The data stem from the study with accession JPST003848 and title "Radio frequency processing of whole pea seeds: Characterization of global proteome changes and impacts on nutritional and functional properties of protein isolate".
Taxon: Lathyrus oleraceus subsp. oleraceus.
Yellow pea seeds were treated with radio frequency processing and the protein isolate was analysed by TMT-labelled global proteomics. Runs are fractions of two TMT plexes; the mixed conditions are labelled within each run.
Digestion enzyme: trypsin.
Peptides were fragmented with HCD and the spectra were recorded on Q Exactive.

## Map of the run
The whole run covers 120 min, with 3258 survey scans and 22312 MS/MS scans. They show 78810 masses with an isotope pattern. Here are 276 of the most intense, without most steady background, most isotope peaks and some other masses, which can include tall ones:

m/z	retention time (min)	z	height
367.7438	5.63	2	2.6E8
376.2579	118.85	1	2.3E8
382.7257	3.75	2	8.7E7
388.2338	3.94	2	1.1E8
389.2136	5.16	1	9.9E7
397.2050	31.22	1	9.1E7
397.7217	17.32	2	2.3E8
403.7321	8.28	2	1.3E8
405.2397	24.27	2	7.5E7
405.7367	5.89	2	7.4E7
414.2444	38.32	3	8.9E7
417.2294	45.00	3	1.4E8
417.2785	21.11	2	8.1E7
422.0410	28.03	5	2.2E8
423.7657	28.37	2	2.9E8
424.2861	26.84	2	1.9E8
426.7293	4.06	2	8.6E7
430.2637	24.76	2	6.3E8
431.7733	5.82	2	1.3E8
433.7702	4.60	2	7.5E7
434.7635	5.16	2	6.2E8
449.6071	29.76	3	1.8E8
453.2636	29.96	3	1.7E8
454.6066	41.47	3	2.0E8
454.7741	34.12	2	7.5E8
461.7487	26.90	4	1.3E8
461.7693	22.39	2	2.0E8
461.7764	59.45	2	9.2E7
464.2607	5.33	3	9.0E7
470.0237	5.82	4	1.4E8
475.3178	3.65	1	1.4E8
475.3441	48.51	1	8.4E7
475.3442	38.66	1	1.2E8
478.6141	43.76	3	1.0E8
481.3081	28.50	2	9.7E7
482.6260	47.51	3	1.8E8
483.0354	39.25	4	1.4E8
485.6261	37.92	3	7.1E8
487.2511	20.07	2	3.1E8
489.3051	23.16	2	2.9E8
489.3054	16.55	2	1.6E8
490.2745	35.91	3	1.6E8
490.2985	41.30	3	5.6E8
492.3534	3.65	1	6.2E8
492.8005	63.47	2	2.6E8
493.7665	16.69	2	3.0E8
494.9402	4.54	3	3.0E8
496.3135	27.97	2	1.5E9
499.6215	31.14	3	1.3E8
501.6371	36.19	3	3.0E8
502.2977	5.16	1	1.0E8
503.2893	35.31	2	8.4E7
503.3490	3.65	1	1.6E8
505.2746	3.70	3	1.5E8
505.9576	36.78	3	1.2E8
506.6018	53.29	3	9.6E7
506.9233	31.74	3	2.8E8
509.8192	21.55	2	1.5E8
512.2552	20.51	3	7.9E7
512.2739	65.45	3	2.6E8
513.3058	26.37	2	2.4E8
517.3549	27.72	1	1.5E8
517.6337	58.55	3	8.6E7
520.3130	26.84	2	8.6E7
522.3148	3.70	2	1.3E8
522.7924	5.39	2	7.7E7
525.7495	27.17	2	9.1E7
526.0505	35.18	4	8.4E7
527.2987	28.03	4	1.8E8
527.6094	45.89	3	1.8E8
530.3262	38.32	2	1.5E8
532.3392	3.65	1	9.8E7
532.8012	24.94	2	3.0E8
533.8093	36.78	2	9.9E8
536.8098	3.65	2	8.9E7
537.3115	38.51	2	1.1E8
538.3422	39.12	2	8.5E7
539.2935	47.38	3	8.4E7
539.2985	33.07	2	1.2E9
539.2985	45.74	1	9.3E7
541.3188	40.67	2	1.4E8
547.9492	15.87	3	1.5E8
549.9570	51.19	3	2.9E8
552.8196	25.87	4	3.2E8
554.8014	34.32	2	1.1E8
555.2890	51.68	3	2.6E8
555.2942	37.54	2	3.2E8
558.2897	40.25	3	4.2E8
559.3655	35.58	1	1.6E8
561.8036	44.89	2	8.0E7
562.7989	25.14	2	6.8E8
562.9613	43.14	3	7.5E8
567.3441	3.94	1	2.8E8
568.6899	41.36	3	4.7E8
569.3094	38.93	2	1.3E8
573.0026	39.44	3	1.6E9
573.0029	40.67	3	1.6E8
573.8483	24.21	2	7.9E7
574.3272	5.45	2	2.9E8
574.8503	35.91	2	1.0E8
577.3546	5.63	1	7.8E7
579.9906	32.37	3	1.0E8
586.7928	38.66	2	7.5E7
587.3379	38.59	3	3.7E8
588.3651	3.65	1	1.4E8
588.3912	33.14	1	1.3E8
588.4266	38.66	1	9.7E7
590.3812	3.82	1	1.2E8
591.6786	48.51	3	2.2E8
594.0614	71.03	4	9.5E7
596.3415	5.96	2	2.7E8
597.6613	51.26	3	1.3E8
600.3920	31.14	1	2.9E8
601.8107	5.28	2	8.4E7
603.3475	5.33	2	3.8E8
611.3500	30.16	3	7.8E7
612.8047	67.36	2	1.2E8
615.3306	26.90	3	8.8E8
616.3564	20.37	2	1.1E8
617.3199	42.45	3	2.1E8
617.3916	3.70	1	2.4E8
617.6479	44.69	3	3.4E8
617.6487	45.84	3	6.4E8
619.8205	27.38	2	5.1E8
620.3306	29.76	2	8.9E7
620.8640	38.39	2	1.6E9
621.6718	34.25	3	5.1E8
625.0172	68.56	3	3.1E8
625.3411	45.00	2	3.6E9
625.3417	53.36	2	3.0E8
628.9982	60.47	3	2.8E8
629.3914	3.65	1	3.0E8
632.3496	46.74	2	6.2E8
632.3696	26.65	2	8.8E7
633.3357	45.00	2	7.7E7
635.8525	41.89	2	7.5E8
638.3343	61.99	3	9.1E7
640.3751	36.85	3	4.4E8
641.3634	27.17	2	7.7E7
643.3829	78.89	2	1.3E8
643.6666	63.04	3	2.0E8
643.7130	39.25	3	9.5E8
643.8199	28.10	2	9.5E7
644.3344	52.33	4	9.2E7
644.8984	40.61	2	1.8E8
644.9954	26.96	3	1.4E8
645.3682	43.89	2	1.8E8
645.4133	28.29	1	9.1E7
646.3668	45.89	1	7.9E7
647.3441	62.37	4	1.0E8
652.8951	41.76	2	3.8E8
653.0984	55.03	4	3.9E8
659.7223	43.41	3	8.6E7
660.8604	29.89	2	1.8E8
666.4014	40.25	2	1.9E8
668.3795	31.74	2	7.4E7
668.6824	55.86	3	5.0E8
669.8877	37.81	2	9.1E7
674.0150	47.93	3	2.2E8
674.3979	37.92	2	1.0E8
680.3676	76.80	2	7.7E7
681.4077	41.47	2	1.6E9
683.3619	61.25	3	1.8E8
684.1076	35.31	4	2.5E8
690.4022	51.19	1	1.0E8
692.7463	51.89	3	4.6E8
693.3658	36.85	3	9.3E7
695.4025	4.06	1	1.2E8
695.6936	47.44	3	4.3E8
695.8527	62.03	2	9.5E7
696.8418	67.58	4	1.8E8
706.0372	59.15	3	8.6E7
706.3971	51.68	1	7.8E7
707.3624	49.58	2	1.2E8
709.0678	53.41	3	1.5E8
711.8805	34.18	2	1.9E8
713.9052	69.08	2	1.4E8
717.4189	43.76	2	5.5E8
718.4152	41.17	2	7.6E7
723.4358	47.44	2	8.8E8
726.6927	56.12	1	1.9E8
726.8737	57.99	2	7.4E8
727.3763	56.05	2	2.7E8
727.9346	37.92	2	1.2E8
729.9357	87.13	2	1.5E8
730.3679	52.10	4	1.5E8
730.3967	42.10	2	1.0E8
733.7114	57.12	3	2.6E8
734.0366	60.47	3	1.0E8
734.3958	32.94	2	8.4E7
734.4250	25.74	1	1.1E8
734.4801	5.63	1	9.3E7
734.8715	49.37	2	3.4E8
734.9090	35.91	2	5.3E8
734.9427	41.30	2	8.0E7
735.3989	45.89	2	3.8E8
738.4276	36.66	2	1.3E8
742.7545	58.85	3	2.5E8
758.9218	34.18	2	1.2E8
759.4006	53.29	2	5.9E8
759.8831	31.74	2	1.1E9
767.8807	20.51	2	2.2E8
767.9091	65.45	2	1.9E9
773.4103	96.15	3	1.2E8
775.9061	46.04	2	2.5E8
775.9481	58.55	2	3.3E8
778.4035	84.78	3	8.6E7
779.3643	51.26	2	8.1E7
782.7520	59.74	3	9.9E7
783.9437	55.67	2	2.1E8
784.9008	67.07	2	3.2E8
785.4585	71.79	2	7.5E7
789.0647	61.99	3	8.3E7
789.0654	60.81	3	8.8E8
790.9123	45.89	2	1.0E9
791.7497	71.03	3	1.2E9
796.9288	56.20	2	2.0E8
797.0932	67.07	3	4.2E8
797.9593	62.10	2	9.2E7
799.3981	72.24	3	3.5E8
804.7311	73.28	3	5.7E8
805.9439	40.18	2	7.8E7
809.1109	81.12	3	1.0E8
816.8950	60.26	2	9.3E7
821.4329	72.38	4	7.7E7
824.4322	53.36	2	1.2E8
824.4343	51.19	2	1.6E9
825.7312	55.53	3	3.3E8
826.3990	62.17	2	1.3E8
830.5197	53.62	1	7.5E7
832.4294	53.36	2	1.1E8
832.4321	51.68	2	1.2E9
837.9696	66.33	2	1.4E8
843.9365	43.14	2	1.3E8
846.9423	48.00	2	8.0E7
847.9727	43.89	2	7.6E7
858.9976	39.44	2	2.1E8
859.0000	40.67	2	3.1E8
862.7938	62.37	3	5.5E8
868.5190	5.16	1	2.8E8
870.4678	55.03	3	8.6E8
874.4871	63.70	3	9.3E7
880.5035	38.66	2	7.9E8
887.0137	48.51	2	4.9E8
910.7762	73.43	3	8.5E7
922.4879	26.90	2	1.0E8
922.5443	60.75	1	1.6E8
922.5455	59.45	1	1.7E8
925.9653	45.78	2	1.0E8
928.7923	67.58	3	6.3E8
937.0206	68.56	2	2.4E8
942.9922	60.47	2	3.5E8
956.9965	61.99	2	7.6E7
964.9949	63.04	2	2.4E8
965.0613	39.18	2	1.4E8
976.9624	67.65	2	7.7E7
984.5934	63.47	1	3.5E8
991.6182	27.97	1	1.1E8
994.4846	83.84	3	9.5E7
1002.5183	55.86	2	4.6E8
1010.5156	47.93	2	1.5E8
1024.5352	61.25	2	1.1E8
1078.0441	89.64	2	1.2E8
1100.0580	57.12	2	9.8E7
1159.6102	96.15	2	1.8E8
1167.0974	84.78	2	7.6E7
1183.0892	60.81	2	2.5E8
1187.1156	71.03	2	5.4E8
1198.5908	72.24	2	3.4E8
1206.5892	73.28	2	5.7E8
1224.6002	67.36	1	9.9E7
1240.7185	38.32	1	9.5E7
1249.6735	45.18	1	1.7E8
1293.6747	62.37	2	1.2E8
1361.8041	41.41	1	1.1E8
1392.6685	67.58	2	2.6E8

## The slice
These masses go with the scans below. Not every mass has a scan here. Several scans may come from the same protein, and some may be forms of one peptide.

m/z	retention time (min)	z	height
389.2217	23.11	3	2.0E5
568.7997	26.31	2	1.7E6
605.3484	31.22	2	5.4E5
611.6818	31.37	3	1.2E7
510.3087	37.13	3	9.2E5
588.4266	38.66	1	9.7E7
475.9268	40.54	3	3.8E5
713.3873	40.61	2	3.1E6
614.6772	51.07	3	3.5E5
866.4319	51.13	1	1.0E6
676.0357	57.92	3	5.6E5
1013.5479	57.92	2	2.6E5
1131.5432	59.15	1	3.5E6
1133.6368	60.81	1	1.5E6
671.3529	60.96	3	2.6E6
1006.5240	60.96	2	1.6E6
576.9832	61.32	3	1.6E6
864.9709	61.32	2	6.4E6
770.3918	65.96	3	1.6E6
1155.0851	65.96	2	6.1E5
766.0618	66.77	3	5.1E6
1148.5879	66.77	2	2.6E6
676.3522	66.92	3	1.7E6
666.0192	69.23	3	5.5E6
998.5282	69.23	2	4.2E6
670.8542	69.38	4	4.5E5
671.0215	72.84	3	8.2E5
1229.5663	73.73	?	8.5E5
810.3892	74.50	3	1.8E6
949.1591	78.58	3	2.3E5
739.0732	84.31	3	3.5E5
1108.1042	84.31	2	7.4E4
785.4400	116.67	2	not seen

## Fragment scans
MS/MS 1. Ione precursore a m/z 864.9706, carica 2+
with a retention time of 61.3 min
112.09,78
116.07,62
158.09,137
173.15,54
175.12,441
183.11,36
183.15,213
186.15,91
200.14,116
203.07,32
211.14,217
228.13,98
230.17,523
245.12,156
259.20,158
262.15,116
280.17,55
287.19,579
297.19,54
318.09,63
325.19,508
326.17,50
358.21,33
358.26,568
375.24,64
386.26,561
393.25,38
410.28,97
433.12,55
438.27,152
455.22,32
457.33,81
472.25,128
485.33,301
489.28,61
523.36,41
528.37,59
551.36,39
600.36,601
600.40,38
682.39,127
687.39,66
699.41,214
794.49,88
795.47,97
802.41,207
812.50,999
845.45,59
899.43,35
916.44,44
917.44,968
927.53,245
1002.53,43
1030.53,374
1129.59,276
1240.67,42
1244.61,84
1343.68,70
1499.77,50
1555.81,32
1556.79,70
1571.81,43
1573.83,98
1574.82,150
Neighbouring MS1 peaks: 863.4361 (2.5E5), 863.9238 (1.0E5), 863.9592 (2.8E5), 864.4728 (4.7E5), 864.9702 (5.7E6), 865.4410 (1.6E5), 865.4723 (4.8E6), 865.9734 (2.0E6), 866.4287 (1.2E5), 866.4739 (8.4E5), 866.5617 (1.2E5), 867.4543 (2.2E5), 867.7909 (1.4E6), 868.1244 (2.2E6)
Peptide matches: {"[TMT6plex]-GVVDSDDLPLNISR": 0.99}
Annotation: y1 = 175.12 | y2 = 262.15 | y3 = 375.24 | y4 = 489.28 | y6 = 699.41 | y7 = 812.50 | y8 = 927.53 | y10 = 1129.59 | y11 = 1244.61 | y12 = 1343.68 | b1 = 287.19 | b2 = 386.26 | b3 = 485.33 | b4 = 600.36 | b5 = 687.39 | b6 = 802.41 | b7 = 917.44 | b8 = 1030.53 | b10 = 1240.67 | y1-NH3 = 158.09 | y2-NH3 = 245.12 | y3-NH3 = 358.21 | y4-NH3 = 472.25 | y6-NH3 = 682.39 | y7-H2O = 794.49 | y7-NH3 = 795.47 | b7-H2O = 899.43 | a1 = 259.20 | a2 = 358.26 | a3 = 457.33 | a8 = 1002.53 | int. LP-CO = 183.15 | int. LN-CO = 200.14 | int. DS = 203.07 | int. LP = 211.14 | int. LN = 228.13 | int. DSD = 318.09 | int. PLN = 325.19 | int. DLP = 326.17 | int. DSDD = 433.12 | int. LPLN = 438.27 | Imm-R-NH3 = 112.09 | tag ion = 230.17

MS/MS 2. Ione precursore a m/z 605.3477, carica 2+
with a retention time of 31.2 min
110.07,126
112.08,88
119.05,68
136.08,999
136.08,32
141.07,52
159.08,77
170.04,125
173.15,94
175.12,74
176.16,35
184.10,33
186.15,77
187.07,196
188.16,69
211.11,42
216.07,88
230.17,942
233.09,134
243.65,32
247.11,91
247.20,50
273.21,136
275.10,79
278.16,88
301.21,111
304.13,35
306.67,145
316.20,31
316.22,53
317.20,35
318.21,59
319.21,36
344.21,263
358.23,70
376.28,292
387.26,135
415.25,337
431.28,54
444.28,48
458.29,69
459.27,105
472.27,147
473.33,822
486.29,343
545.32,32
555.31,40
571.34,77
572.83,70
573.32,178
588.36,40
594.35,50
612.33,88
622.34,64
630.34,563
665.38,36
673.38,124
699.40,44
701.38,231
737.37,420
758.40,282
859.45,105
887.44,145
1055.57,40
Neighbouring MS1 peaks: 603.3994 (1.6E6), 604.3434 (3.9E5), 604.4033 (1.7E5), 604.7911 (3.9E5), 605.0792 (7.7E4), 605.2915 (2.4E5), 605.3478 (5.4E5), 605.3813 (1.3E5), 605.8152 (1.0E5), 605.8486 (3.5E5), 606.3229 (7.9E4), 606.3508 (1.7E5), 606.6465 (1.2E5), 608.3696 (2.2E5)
Peptide matches: {"[TMT6plex]-AGTYDPK[TMT6plex]": 0.98}
Annotation: y1 = 376.28 | y2 = 473.33 | y3 = 588.36 | b1 = 301.21 | b2 = 358.23 | b3 = 459.27 | b4 = 622.34 | b5 = 737.37 | a1 = 273.21 | a3 = 431.28 | a4 = 594.35 | Imm-Y = 136.08 | tag ion = 230.17

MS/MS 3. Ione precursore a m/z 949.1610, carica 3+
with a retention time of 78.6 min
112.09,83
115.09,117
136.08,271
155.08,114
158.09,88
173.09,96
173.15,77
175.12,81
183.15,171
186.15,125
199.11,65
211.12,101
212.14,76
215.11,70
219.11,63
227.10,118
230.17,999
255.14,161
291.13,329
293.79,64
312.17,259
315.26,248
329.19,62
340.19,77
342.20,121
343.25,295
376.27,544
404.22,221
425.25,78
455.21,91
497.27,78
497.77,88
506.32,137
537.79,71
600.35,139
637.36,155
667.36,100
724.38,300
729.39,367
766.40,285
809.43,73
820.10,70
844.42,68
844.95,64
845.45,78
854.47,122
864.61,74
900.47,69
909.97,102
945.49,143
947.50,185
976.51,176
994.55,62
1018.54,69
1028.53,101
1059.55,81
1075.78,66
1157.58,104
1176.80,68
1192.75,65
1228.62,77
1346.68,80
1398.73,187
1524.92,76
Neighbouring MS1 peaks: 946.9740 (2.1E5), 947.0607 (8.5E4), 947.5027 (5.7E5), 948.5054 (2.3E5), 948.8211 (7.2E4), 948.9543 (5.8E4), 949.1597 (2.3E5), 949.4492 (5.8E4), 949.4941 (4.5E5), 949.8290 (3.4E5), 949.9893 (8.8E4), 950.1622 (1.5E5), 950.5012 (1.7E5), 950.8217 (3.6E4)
Peptide matches: {"[TMT6plex]-LYMEARPLEDGLAEAIDEGTIGPR": 0.99}
Annotation: y1 = 175.12 | y3 = 329.19 | y6 = 600.35 | y7 = 729.39 | y8 = 844.42 | y10 = 1028.53 | y11 = 1157.58 | y12 = 1228.62 | y14 = 1398.73 | b1 = 343.25 | b2 = 506.32 | b3 = 637.36 | b4 = 766.40 | b6++ = 497.27 | b10++ = 724.38 | b12++ = 809.43 | b13++ = 844.95 | y1-NH3 = 158.09 | y2-NH3 = 255.14 | y3-NH3 = 312.17 | y4-NH3 = 425.25 | b6-NH3 = 976.51 | b14-H2O++ = 900.47 | a1 = 315.26 | int. GP = 155.08 | int. PLE = 340.19 | int. PLED = 455.21 | Imm-R-NH3 = 112.09 | Imm-Y = 136.08 | tag ion = 230.17 | b6++ iso1 = 497.77 | b13++ iso1 = 845.45

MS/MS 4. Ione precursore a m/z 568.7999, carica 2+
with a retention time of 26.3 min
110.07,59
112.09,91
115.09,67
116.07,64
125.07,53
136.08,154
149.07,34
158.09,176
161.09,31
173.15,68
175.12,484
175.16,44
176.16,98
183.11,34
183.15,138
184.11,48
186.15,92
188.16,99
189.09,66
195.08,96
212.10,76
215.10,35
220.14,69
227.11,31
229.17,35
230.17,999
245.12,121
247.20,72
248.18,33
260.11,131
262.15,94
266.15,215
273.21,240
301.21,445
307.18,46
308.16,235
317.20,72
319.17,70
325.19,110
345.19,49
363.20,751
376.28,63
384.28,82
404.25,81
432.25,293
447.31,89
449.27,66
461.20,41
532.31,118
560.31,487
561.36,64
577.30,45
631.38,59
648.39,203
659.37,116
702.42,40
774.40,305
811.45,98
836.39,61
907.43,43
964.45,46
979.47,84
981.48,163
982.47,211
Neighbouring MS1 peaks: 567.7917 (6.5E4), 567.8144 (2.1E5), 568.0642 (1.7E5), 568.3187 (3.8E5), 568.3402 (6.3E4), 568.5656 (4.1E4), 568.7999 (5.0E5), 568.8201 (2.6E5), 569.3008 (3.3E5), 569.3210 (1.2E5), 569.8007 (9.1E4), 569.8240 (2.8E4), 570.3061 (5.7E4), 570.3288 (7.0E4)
Peptide matches: {"[TMT6plex]-AMQVDTSR": 0.99}
Annotation: y1 = 175.12 | y2 = 262.15 | y3 = 363.20 | y5 = 577.30 | y7 = 836.39 | b1 = 301.21 | b2 = 432.25 | b3 = 560.31 | b4 = 659.37 | b5 = 774.40 | y1-NH3 = 158.09 | y2-NH3 = 245.12 | y3-H2O = 345.19 | y4-NH3 = 461.20 | a1 = 273.21 | a2 = 404.25 | a3 = 532.31 | a4 = 631.38 | int. TS-CO = 161.09 | int. TS = 189.09 | int. VD = 215.10 | int. MQ = 260.11 | Imm-R-NH3 = 112.09 | tag ion = 230.17

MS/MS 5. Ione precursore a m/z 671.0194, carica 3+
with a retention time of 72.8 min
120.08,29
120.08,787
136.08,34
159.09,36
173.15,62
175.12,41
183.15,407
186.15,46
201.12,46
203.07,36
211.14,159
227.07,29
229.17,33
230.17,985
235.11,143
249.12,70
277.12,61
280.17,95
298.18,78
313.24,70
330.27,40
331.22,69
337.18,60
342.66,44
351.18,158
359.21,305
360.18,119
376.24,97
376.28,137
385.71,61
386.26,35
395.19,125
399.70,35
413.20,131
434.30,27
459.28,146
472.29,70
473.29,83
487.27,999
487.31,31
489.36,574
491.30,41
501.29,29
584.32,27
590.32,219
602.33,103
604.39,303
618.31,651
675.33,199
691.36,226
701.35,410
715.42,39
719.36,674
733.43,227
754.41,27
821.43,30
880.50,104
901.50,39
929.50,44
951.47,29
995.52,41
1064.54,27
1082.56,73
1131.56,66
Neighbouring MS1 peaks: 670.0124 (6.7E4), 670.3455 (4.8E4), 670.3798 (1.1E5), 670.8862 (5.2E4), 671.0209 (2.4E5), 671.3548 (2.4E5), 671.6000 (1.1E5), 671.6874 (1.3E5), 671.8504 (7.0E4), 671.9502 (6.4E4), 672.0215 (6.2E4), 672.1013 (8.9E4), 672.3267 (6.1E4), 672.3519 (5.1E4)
Peptide matches: {"[TMT6plex]-EQMTPLSDFEDK[TMT6plex]I": 0.50, "[TMT6plex]-EQMTPLSDFEDK[TMT6plex]L": 0.50}
The sequence fits with Ile and with Leu.
Annotation for the leading candidate: y2 = 489.36 | y3 = 604.39 | y4 = 733.43 | y5 = 880.50 | y6 = 995.52 | y7 = 1082.56 | b1 = 359.21 | b2 = 487.27 | b3 = 618.31 | b4 = 719.36 | b6 = 929.50 | b8 = 1131.56 | y4-H2O = 715.42 | y7-H2O = 1064.54 | b4-H2O = 701.35 | a1 = 331.22 | a2 = 459.28 | a3 = 590.32 | a4 = 691.36 | a6 = 901.50 | int. PL-CO = 183.15 | int. LS = 201.12 | int. SD = 203.07 | int. PL = 211.14 | int. FE-CO = 249.12 | int. FE = 277.12 | int. PLS-H2O = 280.17 | int. PLS = 298.18 | int. PLSD = 413.20 | int. DK[TMT6plex] = 473.29 | int. EDK[TMT6plex]-H2O = 584.32 | int. EDK[TMT6plex] = 602.33 | Imm-F = 120.08 | tag ion = 230.17

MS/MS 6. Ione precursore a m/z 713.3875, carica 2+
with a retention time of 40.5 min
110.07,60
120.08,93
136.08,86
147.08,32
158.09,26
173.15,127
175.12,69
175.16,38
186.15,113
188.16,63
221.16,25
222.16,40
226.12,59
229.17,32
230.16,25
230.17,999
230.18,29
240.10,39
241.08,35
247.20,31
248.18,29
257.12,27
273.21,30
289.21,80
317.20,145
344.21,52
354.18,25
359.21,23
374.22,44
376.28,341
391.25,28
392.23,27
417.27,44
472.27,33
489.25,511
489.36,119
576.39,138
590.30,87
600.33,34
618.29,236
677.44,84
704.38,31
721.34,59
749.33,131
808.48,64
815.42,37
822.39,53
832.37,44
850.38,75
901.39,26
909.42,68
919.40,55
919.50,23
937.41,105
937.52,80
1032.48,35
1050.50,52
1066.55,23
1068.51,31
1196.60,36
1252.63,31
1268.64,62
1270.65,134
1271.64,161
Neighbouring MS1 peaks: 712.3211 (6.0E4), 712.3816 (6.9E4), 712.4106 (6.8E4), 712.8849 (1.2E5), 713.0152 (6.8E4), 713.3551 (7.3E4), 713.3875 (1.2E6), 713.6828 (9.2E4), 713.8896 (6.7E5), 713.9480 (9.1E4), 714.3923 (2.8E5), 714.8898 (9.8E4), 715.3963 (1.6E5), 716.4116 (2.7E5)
Peptide matches: {"[TMT6plex]-SGDEMTSLK[TMT6plex]": 0.99}
Annotation: y1 = 376.28 | y2 = 489.36 | y3 = 576.39 | y4 = 677.44 | y5 = 808.48 | y6 = 937.52 | b1 = 317.20 | b2 = 374.22 | b3 = 489.25 | b4 = 618.29 | b5 = 749.33 | b6 = 850.38 | b7 = 937.41 | b8 = 1050.50 | y6-H2O = 919.50 | b6-H2O = 832.37 | b7-H2O = 919.40 | b8-H2O = 1032.48 | a1 = 289.21 | a4 = 590.30 | a5 = 721.34 | a6 = 822.39 | a7 = 909.42 | parent-H2O++ = 704.38 | tag ion = 230.17

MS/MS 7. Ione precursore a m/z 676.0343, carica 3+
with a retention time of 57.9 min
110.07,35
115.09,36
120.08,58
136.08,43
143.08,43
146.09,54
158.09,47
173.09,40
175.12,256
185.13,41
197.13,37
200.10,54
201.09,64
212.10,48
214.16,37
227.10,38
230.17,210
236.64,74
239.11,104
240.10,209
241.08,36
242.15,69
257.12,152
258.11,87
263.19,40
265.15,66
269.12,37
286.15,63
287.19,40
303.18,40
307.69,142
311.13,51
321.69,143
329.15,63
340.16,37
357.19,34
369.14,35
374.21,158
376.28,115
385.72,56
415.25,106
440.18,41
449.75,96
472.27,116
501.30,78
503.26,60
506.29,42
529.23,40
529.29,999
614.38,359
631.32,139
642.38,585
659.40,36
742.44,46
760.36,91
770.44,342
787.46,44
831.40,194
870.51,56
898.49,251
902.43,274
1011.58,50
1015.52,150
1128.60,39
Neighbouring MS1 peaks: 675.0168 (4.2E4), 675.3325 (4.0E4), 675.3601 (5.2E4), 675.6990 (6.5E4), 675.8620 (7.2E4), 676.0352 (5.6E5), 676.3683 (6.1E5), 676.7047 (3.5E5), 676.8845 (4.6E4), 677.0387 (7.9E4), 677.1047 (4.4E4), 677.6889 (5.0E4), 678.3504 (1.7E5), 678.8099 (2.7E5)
Peptide matches: {"[TMT6plex]-GQGGIQQLLAAEQEAQR": 0.99}
Annotation: y1 = 175.12 | y2 = 303.18 | y3 = 374.21 | y4 = 503.26 | y5 = 631.32 | y6 = 760.36 | y7 = 831.40 | y8 = 902.43 | y9 = 1015.52 | y10 = 1128.60 | b1 = 287.19 | b2 = 415.25 | b3 = 472.27 | b4 = 529.29 | b5 = 642.38 | b6 = 770.44 | b7 = 898.49 | b8 = 1011.58 | y1-NH3 = 158.09 | y2-NH3 = 286.15 | y3-NH3 = 357.19 | a4 = 501.30 | a5 = 614.38 | a6 = 742.44 | a7 = 870.51 | int. AA-CO = 115.09 | int. AA = 143.08 | int. AE-CO = 173.09 | int. LA = 185.13 | int. AQ = 200.10 | int. AE = 201.09 | int. IQ-CO = 214.16 | int. EQ-H2O = 240.10 | int. IQ = 242.15 | int. QQ = 257.12 | int. EQ = 258.11 | int. AEQ-H2O = 311.13 | int. AEQ = 329.15 | tag ion = 230.17

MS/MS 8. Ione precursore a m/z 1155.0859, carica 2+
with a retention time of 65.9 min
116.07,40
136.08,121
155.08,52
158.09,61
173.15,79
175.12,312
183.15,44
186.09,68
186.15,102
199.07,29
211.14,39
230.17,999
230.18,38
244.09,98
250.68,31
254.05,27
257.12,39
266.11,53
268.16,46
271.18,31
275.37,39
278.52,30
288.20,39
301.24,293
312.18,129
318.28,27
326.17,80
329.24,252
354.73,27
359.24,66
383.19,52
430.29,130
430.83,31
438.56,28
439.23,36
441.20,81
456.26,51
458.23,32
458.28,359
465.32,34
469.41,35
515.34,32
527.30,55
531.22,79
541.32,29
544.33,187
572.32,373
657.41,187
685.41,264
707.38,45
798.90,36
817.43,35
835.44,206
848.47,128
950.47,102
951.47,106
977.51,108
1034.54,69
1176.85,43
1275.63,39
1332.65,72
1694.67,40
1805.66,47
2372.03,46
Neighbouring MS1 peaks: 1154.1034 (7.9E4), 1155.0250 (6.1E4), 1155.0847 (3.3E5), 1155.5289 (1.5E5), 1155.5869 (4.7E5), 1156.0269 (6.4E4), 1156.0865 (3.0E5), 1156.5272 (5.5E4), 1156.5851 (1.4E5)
Peptide matches: {"[TMT6plex]-VENLYEGPLDDQYANAIR": 0.99}
Annotation: y1 = 175.12 | y2 = 288.20 | y3 = 359.24 | y6 = 707.38 | y7 = 835.44 | y8 = 950.47 | y11 = 1275.63 | y12 = 1332.65 | b1 = 329.24 | b2 = 458.28 | b3 = 572.32 | b4 = 685.41 | b5 = 848.47 | b6 = 977.51 | b7 = 1034.54 | y1-NH3 = 158.09 | y2-NH3 = 271.18 | y4-NH3 = 456.26 | a1 = 301.24 | a2 = 430.29 | a4 = 657.41 | int. GP = 155.08 | int. PL-CO = 183.15 | int. AN = 186.09 | int. PL = 211.14 | int. EN = 244.09 | int. ANA = 257.12 | int. GPL = 268.16 | int. PLD = 326.17 | int. GPLD = 383.19 | int. PLDD = 441.20 | Imm-Y = 136.08 | tag ion = 230.17 | y8 iso1 = 951.47

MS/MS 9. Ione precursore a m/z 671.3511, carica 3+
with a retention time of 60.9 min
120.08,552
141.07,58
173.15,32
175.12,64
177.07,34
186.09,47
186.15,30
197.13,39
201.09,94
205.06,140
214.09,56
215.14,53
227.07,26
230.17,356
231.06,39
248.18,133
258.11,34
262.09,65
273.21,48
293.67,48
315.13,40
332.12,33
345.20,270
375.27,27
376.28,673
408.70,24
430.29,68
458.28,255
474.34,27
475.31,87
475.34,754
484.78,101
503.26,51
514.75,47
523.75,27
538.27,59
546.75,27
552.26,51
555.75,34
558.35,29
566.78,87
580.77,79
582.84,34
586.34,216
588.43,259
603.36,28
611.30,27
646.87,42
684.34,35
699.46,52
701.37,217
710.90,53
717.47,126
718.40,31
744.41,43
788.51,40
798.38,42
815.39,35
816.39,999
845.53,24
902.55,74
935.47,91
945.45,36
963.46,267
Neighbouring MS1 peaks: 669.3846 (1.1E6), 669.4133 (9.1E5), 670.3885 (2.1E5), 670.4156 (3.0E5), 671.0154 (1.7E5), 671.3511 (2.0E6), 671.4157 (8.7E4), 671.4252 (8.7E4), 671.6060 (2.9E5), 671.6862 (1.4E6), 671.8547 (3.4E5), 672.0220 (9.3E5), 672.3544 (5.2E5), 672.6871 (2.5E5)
Peptide matches: {"[TMT6plex]-DLQDDFM[Oxidation]GGAEIVK[TMT6plex]": 0.99}
Annotation: y1 = 376.28 | y2 = 475.34 | y3 = 588.43 | y4 = 717.47 | y5 = 788.51 | y6 = 845.53 | y7 = 902.55 | b1 = 345.20 | b2 = 458.28 | b3 = 586.34 | b4 = 701.37 | b5 = 816.39 | b6 = 963.46 | y4-H2O = 699.46 | b4-NH3 = 684.34 | b5-H2O = 798.38 | b6-H2O = 945.45 | a2 = 430.29 | a3 = 558.35 | a6 = 935.47 | int. M[Oxidation]G-CO = 177.07 | int. GGA = 186.09 | int. AE = 201.09 | int. M[Oxidation]G = 205.06 | int. DD = 231.06 | int. GAE = 258.11 | int. M[Oxidation]GG = 262.09 | int. GGAE = 315.13 | Imm-F = 120.08 | tag ion = 230.17

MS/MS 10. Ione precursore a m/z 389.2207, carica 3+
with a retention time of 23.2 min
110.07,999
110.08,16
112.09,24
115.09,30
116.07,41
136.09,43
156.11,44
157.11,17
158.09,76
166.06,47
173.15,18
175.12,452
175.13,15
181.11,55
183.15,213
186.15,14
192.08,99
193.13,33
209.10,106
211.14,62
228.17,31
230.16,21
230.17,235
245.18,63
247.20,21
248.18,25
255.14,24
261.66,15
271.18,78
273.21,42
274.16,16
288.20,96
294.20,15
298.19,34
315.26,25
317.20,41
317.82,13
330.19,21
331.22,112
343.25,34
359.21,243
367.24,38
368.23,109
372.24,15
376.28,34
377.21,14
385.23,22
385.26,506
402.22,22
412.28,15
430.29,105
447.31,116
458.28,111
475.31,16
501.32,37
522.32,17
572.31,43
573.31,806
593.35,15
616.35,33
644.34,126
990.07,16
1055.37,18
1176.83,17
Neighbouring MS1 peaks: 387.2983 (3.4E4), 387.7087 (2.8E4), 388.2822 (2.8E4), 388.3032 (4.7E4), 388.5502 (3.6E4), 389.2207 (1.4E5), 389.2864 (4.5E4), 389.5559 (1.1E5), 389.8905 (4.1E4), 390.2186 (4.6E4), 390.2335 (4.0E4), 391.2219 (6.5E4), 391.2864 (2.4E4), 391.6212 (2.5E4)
Peptide matches: {"[TMT6plex]-EVDAHPIR": 0.90}
Annotation: y1 = 175.12 | y2 = 288.20 | y3 = 385.26 | y3++ = 193.13 | y4 = 522.32 | y4++ = 261.66 | y5 = 593.35 | b1 = 359.21 | b2 = 458.28 | b3 = 573.31 | b4 = 644.34 | y1-H2O = 157.11 | y1-NH3 = 158.09 | y2-NH3 = 271.18 | y3-H2O = 367.24 | y3-NH3 = 368.23 | a1 = 331.22 | a2 = 430.29 | a4 = 616.35 | int. AH-CO = 181.11 | int. PI-CO = 183.15 | int. AH = 209.10 | int. PI = 211.14 | Imm-H = 110.07 | Imm-R-NH3 = 112.09 | tag ion = 230.17

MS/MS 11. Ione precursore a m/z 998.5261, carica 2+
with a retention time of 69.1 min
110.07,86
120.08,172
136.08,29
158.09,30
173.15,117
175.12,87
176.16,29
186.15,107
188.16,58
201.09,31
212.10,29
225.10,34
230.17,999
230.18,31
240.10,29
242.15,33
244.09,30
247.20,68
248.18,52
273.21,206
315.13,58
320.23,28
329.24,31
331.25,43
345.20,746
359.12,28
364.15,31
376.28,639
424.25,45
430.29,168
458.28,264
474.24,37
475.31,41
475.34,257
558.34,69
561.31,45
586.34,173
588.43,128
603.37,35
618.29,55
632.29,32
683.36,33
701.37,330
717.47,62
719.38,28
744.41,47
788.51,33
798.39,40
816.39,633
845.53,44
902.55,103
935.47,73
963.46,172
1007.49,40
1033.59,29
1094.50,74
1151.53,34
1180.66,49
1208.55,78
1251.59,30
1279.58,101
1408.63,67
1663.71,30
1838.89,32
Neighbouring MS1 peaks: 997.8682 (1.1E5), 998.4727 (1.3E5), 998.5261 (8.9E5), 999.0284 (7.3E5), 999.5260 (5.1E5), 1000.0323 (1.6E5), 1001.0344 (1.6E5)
Compared with scan 9, this peptide measures about 15.99 Da lighter. Recurring here: scan 9's b6, y1, y2, y3, y4, y5, y6 and y7.
Peptide matches: {"[TMT6plex]-DLQDDFMGGAEIVK[TMT6plex]": 0.99}
Annotation: y1 = 376.28 | y2 = 475.34 | y3 = 588.43 | y4 = 717.47 | y5 = 788.51 | y6 = 845.53 | y7 = 902.55 | y8 = 1033.59 | y9 = 1180.66 | b1 = 345.20 | b2 = 458.28 | b3 = 586.34 | b4 = 701.37 | b5 = 816.39 | b6 = 963.46 | b7 = 1094.50 | b8 = 1151.53 | b9 = 1208.55 | b10 = 1279.58 | b11 = 1408.63 | b4-H2O = 683.36 | b5-H2O = 798.39 | a2 = 430.29 | a3 = 558.34 | a6 = 935.47 | a10 = 1251.59 | int. AE = 201.09 | int. LQ = 242.15 | int. QD = 244.09 | int. GGAE = 315.13 | int. QDD = 359.12 | Imm-F = 120.08 | tag ion = 230.17

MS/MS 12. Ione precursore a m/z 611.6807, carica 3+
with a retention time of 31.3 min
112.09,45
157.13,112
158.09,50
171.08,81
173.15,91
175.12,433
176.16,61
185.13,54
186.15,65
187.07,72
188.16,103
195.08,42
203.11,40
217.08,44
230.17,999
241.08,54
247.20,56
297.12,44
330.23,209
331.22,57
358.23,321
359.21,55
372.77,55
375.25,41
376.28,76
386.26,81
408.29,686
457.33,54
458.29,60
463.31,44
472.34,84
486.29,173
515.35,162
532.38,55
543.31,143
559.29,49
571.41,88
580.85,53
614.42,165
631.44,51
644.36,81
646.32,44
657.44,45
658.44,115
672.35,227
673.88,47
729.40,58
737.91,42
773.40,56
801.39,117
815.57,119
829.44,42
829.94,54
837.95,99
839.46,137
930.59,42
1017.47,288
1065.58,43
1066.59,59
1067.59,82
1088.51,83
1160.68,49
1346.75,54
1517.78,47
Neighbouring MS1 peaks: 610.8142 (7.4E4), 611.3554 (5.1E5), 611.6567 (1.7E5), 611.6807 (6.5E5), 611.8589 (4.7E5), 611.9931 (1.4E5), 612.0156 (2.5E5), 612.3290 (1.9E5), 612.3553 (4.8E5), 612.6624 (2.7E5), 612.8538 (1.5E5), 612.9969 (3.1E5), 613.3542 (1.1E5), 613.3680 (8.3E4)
Peptide matches: {"[TMT6plex]-CHPFSSLEAVRK[TMT6plex] selected as M+1": 0.55, "[TMT6plex]-CHPFSSELAVRK[TMT6plex] selected as M+1": 0.10, "anything else": 0.35}
Two adjacent residues could be the other way round.
Annotation for the leading candidate: y1 = 376.28 | y2 = 532.38 | y3 = 631.44 | b5 = 801.39 | y2-NH3 = 515.35 | y3-NH3 = 614.42 | a5 = 773.40 | Imm-R-NH3 = 112.09 | tag ion = 230.17

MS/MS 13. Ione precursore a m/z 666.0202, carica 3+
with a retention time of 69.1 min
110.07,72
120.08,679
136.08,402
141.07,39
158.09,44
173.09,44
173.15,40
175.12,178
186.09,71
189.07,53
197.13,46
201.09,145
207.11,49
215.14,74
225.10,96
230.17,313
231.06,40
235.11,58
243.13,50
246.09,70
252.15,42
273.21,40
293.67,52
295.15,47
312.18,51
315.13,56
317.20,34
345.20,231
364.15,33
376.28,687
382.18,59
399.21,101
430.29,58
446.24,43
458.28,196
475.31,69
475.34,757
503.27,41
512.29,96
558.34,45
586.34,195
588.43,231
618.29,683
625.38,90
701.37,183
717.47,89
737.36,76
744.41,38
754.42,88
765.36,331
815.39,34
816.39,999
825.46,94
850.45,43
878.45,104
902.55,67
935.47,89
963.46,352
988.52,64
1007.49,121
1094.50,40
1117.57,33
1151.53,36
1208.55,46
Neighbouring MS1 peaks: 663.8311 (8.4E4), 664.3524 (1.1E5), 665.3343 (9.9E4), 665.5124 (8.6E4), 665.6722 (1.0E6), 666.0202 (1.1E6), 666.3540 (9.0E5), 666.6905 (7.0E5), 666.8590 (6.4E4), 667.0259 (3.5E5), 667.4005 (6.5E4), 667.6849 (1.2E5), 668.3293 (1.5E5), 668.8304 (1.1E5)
The same neutral mass as scan 11, in a different charge state and at about the same time. Shared peaks include that scan's b7, b8, b9, y1, y2, y3, y4 and y7.
Peptide matches: {"[TMT6plex]-DLQDDFMGGAEIVK[TMT6plex]": 0.99}
Annotation: y1 = 376.28 | y2 = 475.34 | y3 = 588.43 | y4 = 717.47 | y7 = 902.55 | b1 = 345.20 | b2 = 458.28 | b3 = 586.34 | b4 = 701.37 | b5 = 816.39 | b6 = 963.46 | b7 = 1094.50 | b8 = 1151.53 | b9 = 1208.55 | a1 = 317.20 | a2 = 430.29 | a3 = 558.34 | a6 = 935.47 | int. AE-CO = 173.09 | int. GGA = 186.09 | int. MG = 189.07 | int. AE = 201.09 | int. EI-CO = 215.14 | int. DD = 231.06 | int. EI = 243.13 | int. MGG = 246.09 | int. GGAE = 315.13 | Imm-F = 120.08 | tag ion = 230.17

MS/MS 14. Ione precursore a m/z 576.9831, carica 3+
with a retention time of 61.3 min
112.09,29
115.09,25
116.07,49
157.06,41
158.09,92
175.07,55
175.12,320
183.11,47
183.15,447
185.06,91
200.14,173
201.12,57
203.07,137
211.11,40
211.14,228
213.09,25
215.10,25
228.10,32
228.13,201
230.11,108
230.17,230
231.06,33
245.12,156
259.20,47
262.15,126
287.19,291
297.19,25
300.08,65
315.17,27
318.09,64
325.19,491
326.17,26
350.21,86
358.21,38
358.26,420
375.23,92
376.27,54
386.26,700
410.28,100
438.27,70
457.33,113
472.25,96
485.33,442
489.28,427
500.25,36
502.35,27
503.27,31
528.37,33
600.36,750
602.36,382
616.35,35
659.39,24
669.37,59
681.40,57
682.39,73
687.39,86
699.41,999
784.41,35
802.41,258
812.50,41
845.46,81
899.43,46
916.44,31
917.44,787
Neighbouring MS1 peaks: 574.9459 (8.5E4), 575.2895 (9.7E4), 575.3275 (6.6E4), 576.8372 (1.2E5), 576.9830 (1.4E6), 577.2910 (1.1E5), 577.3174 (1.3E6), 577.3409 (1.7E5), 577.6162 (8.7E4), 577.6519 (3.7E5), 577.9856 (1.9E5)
Same neutral mass as scan 1, at another charge and at about the same time. The peaks in common include scan 1's b6, b7, y1, y2, y3, y4, y6 and y7.
Peptide matches: {"[TMT6plex]-GVVDSDDLPLNISR": 0.99}
Annotation: y1 = 175.12 | y2 = 262.15 | y3 = 375.23 | y4 = 489.28 | y5 = 602.36 | y6 = 699.41 | y6++ = 350.21 | y7 = 812.50 | b1 = 287.19 | b2 = 386.26 | b3 = 485.33 | b4 = 600.36 | b5 = 687.39 | b6 = 802.41 | b7 = 917.44 | y1-NH3 = 158.09 | y2-NH3 = 245.12 | y3-NH3 = 358.21 | y4-NH3 = 472.25 | y6-H2O = 681.40 | y6-NH3 = 682.39 | b5-H2O = 669.37 | b6-H2O = 784.41 | b7-H2O = 899.43 | a1 = 259.20 | a2 = 358.26 | a3 = 457.33 | a5 = 659.39 | int. DS-CO = 175.07 | int. IS-H2O = 183.11 | int. LP-CO = 183.15 | int. DS-H2O = 185.06 | int. LN-CO = 200.14 | int. IS = 201.12 | int. DS = 203.07 | int. LP = 211.14 | int. VD = 215.10 | int. LN = 228.13 | int. DD = 231.06 | int. DSD-H2O = 300.08 | int. NIS = 315.17 | int. DSD = 318.09 | int. PLN = 325.19 | int. DLP = 326.17 | int. LPLN = 438.27 | Imm-R-NH3 = 112.09 | tag ion = 230.17

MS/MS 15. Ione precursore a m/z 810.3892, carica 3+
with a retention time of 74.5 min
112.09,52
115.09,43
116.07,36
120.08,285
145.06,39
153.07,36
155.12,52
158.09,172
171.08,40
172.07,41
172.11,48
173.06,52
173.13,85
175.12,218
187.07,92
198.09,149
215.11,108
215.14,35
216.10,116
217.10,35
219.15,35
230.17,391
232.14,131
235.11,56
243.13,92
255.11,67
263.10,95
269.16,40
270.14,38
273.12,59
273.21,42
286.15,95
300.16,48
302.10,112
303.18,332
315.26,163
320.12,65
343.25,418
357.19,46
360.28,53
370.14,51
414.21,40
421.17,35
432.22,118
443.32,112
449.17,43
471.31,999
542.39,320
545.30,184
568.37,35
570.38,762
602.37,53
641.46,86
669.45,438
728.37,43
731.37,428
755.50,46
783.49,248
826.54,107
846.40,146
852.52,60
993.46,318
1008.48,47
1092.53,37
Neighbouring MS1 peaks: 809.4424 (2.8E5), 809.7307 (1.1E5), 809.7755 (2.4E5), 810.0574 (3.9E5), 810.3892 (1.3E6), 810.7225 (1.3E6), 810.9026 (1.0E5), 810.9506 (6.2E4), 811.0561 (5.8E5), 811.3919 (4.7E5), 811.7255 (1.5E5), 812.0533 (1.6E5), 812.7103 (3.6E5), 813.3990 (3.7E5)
Peptide matches: unidentified

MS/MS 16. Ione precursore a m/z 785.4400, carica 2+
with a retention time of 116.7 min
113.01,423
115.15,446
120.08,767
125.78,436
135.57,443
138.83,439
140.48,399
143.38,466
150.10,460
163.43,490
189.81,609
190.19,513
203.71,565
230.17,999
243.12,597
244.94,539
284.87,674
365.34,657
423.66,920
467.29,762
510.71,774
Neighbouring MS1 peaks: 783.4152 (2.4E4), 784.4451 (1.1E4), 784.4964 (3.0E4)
Peptide matches: not identified

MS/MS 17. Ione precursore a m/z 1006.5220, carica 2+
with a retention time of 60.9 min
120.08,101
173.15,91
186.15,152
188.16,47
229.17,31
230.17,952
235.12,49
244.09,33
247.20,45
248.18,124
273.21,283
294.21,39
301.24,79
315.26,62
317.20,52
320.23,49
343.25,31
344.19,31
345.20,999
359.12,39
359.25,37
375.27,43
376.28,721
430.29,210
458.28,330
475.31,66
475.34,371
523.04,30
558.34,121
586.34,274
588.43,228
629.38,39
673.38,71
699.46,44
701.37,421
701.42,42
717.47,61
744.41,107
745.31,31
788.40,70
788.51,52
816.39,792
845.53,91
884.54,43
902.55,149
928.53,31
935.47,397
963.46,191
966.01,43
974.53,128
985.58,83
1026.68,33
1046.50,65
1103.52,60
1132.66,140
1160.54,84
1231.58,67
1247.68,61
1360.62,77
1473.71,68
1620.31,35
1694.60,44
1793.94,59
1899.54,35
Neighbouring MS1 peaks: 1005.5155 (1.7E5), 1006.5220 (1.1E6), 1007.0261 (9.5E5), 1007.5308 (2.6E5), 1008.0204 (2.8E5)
Same neutral mass as scan 9, in a different charge state and at about the same time. Shared peaks include scan 9's b6, y1, y2, y3, y4, y5, y6 and y7.
Peptide matches: {"[TMT6plex]-DLQDDFM[Oxidation]GGAEIVK[TMT6plex]": 0.99}
Annotation: y1 = 376.28 | y2 = 475.34 | y3 = 588.43 | y4 = 717.47 | y5 = 788.51 | y6 = 845.53 | y7 = 902.55 | b1 = 345.20 | b2 = 458.28 | b3 = 586.34 | b4 = 701.37 | b5 = 816.39 | b6 = 963.46 | y1-NH3 = 359.25 | y4-H2O = 699.46 | y7-H2O = 884.54 | y8-CH4SO = 985.58 | y9-CH4SO = 1132.66 | y10-CH4SO = 1247.68 | b7-CH4SO = 1046.50 | b8-CH4SO = 1103.52 | b9-CH4SO = 1160.54 | b10-CH4SO = 1231.58 | b11-CH4SO = 1360.62 | b12-CH4SO = 1473.71 | a1 = 317.20 | a2 = 430.29 | a3 = 558.34 | a4 = 673.38 | a5 = 788.40 | a6 = 935.47 | int. QD = 244.09 | int. QDD = 359.12 | Imm-F = 120.08 | tag ion = 230.17

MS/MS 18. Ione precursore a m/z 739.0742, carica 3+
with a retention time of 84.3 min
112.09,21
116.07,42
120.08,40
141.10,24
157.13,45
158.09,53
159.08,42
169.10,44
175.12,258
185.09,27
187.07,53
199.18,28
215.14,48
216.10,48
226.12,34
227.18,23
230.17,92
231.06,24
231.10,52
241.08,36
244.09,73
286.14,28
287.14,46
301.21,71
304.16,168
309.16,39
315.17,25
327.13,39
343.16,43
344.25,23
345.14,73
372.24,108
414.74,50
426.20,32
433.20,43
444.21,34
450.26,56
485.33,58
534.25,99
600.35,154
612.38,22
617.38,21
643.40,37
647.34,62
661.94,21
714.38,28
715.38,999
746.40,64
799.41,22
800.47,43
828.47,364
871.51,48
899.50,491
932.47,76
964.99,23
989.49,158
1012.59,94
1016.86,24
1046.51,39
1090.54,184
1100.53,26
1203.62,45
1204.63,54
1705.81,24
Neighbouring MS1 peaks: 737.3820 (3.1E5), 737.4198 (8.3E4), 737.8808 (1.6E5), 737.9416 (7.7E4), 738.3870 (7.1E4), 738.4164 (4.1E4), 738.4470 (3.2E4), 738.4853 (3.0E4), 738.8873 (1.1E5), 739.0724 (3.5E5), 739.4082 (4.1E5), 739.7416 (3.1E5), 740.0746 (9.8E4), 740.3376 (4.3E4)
Peptide matches: {"[TMT6plex]-AALDDLAILTGGEVITEER": 0.99}
Annotation: y1 = 175.12 | y2 = 304.16 | y3 = 433.20 | y4 = 534.25 | y5 = 647.34 | y6 = 746.40 | y8 = 932.47 | y9 = 989.49 | y10 = 1090.54 | y11 = 1203.62 | b1 = 301.21 | b2 = 372.24 | b3 = 485.33 | b4 = 600.35 | b5 = 715.38 | b6 = 828.47 | b7 = 899.50 | b8 = 1012.59 | y1-NH3 = 158.09 | y2-NH3 = 287.14 | y5-H2O++ = 315.17 | a2 = 344.25 | a6 = 800.47 | a7 = 871.51 | int. TG = 159.08 | int. GE = 187.07 | int. IL-CO = 199.18 | int. LT = 215.14 | int. TGG = 216.10 | int. IL = 227.18 | int. DD = 231.06 | int. TE = 231.10 | int. GGE = 244.09 | int. GEV = 286.14 | int. GGEV = 343.16 | int. TGGE = 345.14 | Imm-R-NH3 = 112.09 | tag ion = 230.17 | y11 iso1 = 1204.63

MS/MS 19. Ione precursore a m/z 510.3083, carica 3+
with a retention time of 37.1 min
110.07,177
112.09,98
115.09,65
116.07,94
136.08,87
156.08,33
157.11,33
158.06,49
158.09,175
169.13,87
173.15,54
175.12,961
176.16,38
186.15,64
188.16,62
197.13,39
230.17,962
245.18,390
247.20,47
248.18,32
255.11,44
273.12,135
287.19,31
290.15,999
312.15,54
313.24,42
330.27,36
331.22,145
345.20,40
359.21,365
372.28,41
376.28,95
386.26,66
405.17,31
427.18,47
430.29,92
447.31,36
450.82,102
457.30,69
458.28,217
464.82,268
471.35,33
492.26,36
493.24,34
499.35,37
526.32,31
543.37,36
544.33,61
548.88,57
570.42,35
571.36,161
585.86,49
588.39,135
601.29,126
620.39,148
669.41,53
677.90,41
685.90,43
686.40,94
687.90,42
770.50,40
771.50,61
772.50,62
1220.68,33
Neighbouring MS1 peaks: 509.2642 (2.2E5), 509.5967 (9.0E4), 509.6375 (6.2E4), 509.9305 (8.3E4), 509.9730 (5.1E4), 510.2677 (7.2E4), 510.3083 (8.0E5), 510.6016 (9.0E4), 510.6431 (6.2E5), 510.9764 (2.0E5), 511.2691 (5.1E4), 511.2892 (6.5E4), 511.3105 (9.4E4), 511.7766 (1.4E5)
Peptide matches: {"[TMT6plex]-EVLK[TMT6plex]PVDDR": 0.99}
Annotation: y1 = 175.12 | y2 = 290.15 | y3 = 405.17 | y5 = 601.29 | y8++ = 585.86 | b1 = 359.21 | b2 = 458.28 | b3 = 571.36 | b4++ = 464.82 | b7++ = 620.39 | b8++ = 677.90 | y1-H2O = 157.11 | y1-NH3 = 158.09 | y2-NH3 = 273.12 | a1 = 331.22 | a2 = 430.29 | a3 = 543.37 | int. PV-CO = 169.13 | int. PV = 197.13 | int. PVD = 312.15 | int. PVDD = 427.18 | int. LK[TMT6plex] = 471.35 | int. VLK[TMT6plex] = 570.42 | int. K[TMT6plex]PVD = 669.41 | Imm-R-NH3 = 112.09 | tag ion = 230.17

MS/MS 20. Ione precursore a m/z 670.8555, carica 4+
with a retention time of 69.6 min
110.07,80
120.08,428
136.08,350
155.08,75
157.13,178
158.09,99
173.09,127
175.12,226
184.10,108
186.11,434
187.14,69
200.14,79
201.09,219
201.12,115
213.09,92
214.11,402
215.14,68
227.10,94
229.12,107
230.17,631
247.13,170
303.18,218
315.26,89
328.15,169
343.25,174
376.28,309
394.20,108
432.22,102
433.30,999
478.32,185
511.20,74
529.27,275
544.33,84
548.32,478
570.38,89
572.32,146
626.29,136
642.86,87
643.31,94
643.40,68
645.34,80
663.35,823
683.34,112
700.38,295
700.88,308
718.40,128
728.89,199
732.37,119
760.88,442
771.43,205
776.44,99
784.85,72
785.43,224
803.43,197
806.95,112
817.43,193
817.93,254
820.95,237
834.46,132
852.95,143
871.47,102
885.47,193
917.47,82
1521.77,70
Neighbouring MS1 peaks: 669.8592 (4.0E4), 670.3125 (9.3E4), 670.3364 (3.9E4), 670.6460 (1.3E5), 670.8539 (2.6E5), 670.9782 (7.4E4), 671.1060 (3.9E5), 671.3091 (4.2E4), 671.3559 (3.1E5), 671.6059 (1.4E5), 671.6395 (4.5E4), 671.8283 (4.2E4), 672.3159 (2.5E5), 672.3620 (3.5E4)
Peptide matches: {"[TMT6plex]-LYM[Oxidation]EARPLEDGLAEAIDDGK[TMT6plex]": 0.99}
Annotation: y1 = 376.28 | y2 = 433.30 | y3 = 548.32 | y4 = 663.35 | y5 = 776.44 | b1 = 343.25 | b10++ = 732.37 | b11++ = 760.88 | b12++ = 817.43 | b13++ = 852.95 | b14++ = 917.47 | y4-H2O = 645.34 | b4-CH4SO = 718.40 | a1 = 315.26 | a2 = 478.32 | Imm-Y = 136.08 | tag ion = 230.17 | b12++ iso1 = 817.93

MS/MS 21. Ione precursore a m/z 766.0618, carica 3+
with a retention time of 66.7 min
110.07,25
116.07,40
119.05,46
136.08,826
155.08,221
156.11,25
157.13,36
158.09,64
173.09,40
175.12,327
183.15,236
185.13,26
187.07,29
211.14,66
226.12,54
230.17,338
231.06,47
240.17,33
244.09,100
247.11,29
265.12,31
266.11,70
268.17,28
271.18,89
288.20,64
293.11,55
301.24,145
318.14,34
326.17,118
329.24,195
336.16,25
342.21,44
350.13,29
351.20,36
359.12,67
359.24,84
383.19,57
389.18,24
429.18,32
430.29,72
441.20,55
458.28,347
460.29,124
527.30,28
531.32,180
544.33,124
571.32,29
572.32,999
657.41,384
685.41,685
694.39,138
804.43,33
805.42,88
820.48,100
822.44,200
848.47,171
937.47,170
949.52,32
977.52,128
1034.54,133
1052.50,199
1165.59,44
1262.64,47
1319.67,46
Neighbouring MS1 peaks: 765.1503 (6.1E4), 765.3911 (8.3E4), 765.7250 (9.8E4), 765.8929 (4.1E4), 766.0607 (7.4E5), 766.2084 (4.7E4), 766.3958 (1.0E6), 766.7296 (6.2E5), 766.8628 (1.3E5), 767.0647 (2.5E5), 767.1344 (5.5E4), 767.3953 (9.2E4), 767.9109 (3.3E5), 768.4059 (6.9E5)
Peptide matches: {"[TMT6plex]-VENLYEGPLDDQYATAIR": 0.99}
Annotation: y1 = 175.12 | y2 = 288.20 | y3 = 359.24 | y4 = 460.29 | y5 = 531.32 | y6 = 694.39 | y7 = 822.44 | y8 = 937.47 | y9 = 1052.50 | y10 = 1165.59 | y11 = 1262.64 | y12 = 1319.67 | b1 = 329.24 | b2 = 458.28 | b3 = 572.32 | b4 = 685.41 | b5 = 848.47 | b6 = 977.52 | b7 = 1034.54 | y1-NH3 = 158.09 | y2-NH3 = 271.18 | y3-NH3 = 342.21 | y7-H2O = 804.43 | y7-NH3 = 805.42 | a1 = 301.24 | a2 = 430.29 | a3 = 544.33 | a4 = 657.41 | a5 = 820.48 | a6 = 949.52 | int. GP = 155.08 | int. AI-CO = 157.13 | int. AT = 173.09 | int. PL-CO = 183.15 | int. AI = 185.13 | int. EG = 187.07 | int. PL = 211.14 | int. DD = 231.06 | int. EN = 244.09 | int. YE-CO = 265.12 | int. GPL = 268.17 | int. YE = 293.11 | int. YAT-H2O = 318.14 | int. PLD = 326.17 | int. YAT = 336.16 | int. YEG = 350.13 | int. DDQ = 359.12 | int. GPLD = 383.19 | int. PLDD = 441.20 | Imm-Y = 136.08 | tag ion = 230.17

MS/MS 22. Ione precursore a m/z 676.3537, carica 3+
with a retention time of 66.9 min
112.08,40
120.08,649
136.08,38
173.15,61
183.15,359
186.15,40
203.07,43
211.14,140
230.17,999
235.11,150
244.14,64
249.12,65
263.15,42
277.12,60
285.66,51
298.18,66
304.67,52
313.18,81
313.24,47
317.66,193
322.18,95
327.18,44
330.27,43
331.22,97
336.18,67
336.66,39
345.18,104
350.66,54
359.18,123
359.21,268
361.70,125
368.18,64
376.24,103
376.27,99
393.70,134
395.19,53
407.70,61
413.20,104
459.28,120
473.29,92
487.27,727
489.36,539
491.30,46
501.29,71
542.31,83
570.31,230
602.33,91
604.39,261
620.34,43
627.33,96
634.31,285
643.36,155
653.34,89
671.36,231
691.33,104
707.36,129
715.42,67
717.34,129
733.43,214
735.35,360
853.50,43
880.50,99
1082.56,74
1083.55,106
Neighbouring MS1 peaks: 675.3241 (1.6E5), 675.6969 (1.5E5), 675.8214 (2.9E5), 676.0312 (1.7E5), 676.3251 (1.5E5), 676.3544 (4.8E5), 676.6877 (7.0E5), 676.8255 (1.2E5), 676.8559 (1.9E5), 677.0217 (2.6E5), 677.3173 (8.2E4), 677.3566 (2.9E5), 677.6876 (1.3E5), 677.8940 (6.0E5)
Peptide matches: {"[TMT6plex]-EQM[Oxidation]TPLSDFEDK[TMT6plex]I": 0.50, "[TMT6plex]-EQM[Oxidation]TPLSDFEDK[TMT6plex]L": 0.50}
The sequence fits with Ile and with Leu.
Annotation for the leading candidate: y2 = 489.36 | y3 = 604.39 | y4 = 733.43 | y5 = 880.50 | y7 = 1082.56 | b1 = 359.21 | b2 = 487.27 | b3 = 634.31 | b4 = 735.35 | y4-H2O = 715.42 | b3-CH4SO = 570.31 | b4-CH4SO = 671.36 | b4-H2O = 717.34 | b8-CH4SO = 1083.55 | a1 = 331.22 | a2 = 459.28 | a4 = 707.36 | int. PL-CO = 183.15 | int. SD = 203.07 | int. PL = 211.14 | int. FE-CO = 249.12 | int. FE = 277.12 | int. PLS = 298.18 | int. PLSD = 413.20 | int. DK[TMT6plex] = 473.29 | int. EDK[TMT6plex] = 602.33 | Imm-F = 120.08 | tag ion = 230.17

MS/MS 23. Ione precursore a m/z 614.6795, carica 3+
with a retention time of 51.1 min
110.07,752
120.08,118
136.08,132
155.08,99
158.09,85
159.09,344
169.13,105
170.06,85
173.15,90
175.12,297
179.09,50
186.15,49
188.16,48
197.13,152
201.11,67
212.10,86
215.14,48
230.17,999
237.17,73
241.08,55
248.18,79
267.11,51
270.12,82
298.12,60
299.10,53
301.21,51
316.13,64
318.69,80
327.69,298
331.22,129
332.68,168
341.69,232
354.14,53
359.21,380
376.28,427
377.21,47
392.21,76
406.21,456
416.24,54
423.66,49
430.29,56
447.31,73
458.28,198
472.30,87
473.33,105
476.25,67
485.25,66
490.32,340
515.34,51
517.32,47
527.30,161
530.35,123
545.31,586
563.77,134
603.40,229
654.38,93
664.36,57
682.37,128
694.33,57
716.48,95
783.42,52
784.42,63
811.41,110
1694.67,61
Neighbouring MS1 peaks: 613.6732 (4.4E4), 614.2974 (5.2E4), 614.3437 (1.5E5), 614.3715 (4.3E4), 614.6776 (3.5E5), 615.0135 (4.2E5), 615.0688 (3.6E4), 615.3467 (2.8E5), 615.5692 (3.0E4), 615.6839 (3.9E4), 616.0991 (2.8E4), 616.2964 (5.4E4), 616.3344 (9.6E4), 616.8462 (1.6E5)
Peptide matches: {"[TMT6plex]-EVSHEWELINK[TMT6plex]": 0.99}
Annotation: y1 = 376.28 | y2 = 490.32 | y3 = 603.40 | y4 = 716.48 | b1 = 359.21 | b2 = 458.28 | b3 = 545.31 | b4 = 682.37 | b4++ = 341.69 | b5 = 811.41 | b5++ = 406.21 | b7++ = 563.77 | b3-H2O = 527.30 | b4-H2O = 664.36 | b4-H2O++ = 332.68 | a1 = 331.22 | a2 = 430.29 | a3 = 517.32 | a4 = 654.38 | a5 = 783.42 | int. HE = 267.11 | int. EW-H2O = 298.12 | int. EW = 316.13 | int. SHE = 354.14 | Imm-H = 110.07 | Imm-W = 159.09 | tag ion = 230.17

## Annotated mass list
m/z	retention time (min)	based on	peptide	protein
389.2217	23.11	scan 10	[TMT6plex]-EVDAHPIR	Pre-tRNA nuclear export protein (A0A9D5BB72)
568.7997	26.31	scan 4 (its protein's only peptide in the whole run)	[TMT6plex]-AMQVDTSR	agpl1 (rests on one peptide)
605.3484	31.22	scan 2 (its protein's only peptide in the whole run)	[TMT6plex]-AGTYDPK[TMT6plex]	Malate dehydrogenase (A0A9D4VM74) (rests on one peptide)
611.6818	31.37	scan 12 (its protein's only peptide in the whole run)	[TMT6plex]-CHPFSSLEAVRK[TMT6plex] selected as M+1 (uncertain)	Cytoplasmic 60S subunit biogenesis factor REI1 1 (A0A9D5A5X3), if the peptide is right (rests on one peptide)
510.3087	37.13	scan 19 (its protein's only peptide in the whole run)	[TMT6plex]-EVLK[TMT6plex]PVDDR	HMG box domain-containing protein (A0A9D4Y281) (rests on one peptide)
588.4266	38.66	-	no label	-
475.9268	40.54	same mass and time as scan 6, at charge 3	[TMT6plex]-SGDEMTSLK[TMT6plex]	Heat shock protein 83 (A0A9D4Y1D3)
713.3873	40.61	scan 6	[TMT6plex]-SGDEMTSLK[TMT6plex]	Heat shock protein 83 (A0A9D4Y1D3)
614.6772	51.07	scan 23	[TMT6plex]-EVSHEWELINK[TMT6plex]	Heat shock protein 83 (A0A9D4Y1D3)
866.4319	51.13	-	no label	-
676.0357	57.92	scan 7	[TMT6plex]-GQGGIQQLLAAEQEAQR	V-type proton ATPase subunit G (A0A9D4W3V5)
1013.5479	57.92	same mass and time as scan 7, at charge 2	[TMT6plex]-GQGGIQQLLAAEQEAQR	V-type proton ATPase subunit G (A0A9D4W3V5)
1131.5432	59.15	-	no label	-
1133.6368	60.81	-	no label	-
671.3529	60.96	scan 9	[TMT6plex]-DLQDDFM[Oxidation]GGAEIVK[TMT6plex]	Pre-tRNA nuclear export protein (A0A9D5BB72)
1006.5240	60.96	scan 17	[TMT6plex]-DLQDDFM[Oxidation]GGAEIVK[TMT6plex]	Pre-tRNA nuclear export protein (A0A9D5BB72)
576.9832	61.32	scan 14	[TMT6plex]-GVVDSDDLPLNISR	Heat shock protein 83 (A0A9D4Y1D3)
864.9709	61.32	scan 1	[TMT6plex]-GVVDSDDLPLNISR	Heat shock protein 83 (A0A9D4Y1D3)
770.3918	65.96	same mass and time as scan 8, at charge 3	[TMT6plex]-VENLYEGPLDDQYANAIR	a variant or close relative of Pre-tRNA nuclear export protein (A0A9D5BB72)
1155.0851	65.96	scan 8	[TMT6plex]-VENLYEGPLDDQYANAIR	a variant or close relative of Pre-tRNA nuclear export protein (A0A9D5BB72)
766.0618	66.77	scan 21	[TMT6plex]-VENLYEGPLDDQYATAIR	Pre-tRNA nuclear export protein (A0A9D5BB72)
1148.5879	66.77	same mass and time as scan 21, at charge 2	[TMT6plex]-VENLYEGPLDDQYATAIR	Pre-tRNA nuclear export protein (A0A9D5BB72)
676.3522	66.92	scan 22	[TMT6plex]-EQM[Oxidation]TPLSDFEDK[TMT6plex]I (I or L uncertain)	Pre-tRNA nuclear export protein (A0A9D5BB72)
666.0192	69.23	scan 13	[TMT6plex]-DLQDDFMGGAEIVK[TMT6plex]	Pre-tRNA nuclear export protein (A0A9D5BB72)
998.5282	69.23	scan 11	[TMT6plex]-DLQDDFMGGAEIVK[TMT6plex]	Pre-tRNA nuclear export protein (A0A9D5BB72)
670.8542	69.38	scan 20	[TMT6plex]-LYM[Oxidation]EARPLEDGLAEAIDDGK[TMT6plex]	Pre-tRNA nuclear export protein (A0A9D5BB72)
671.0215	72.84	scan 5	[TMT6plex]-EQMTPLSDFEDK[TMT6plex]I (I or L uncertain)	Pre-tRNA nuclear export protein (A0A9D5BB72)
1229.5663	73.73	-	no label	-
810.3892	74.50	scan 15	no label	-
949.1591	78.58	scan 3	[TMT6plex]-LYMEARPLEDGLAEAIDEGTIGPR	a variant or close relative of Pre-tRNA nuclear export protein (A0A9D5BB72)
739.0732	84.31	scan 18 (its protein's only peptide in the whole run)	[TMT6plex]-AALDDLAILTGGEVITEER	Chaperonin CPN60-like 2, mitochondrial (A0A9D5AXS5) (rests on one peptide)
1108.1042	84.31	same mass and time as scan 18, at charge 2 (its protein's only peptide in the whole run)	[TMT6plex]-AALDDLAILTGGEVITEER	Chaperonin CPN60-like 2, mitochondrial (A0A9D5AXS5) (rests on one peptide)
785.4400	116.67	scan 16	no label	-

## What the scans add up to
- Scans 1, 6, 14 and 23: 3 peptides of Heat shock protein 83 (KIW84_033455, A0A9D4Y1D3). These scans cover residues 252-262, 357-370 and 440-448 of its 698 residues.
- Scans 3, 5, 8, 9, 10, 11, 13, 17, 20, 21 and 22: 7 peptides of Pre-tRNA nuclear export protein (KIW84_010203, A0A9D5BB72) or of its close relatives.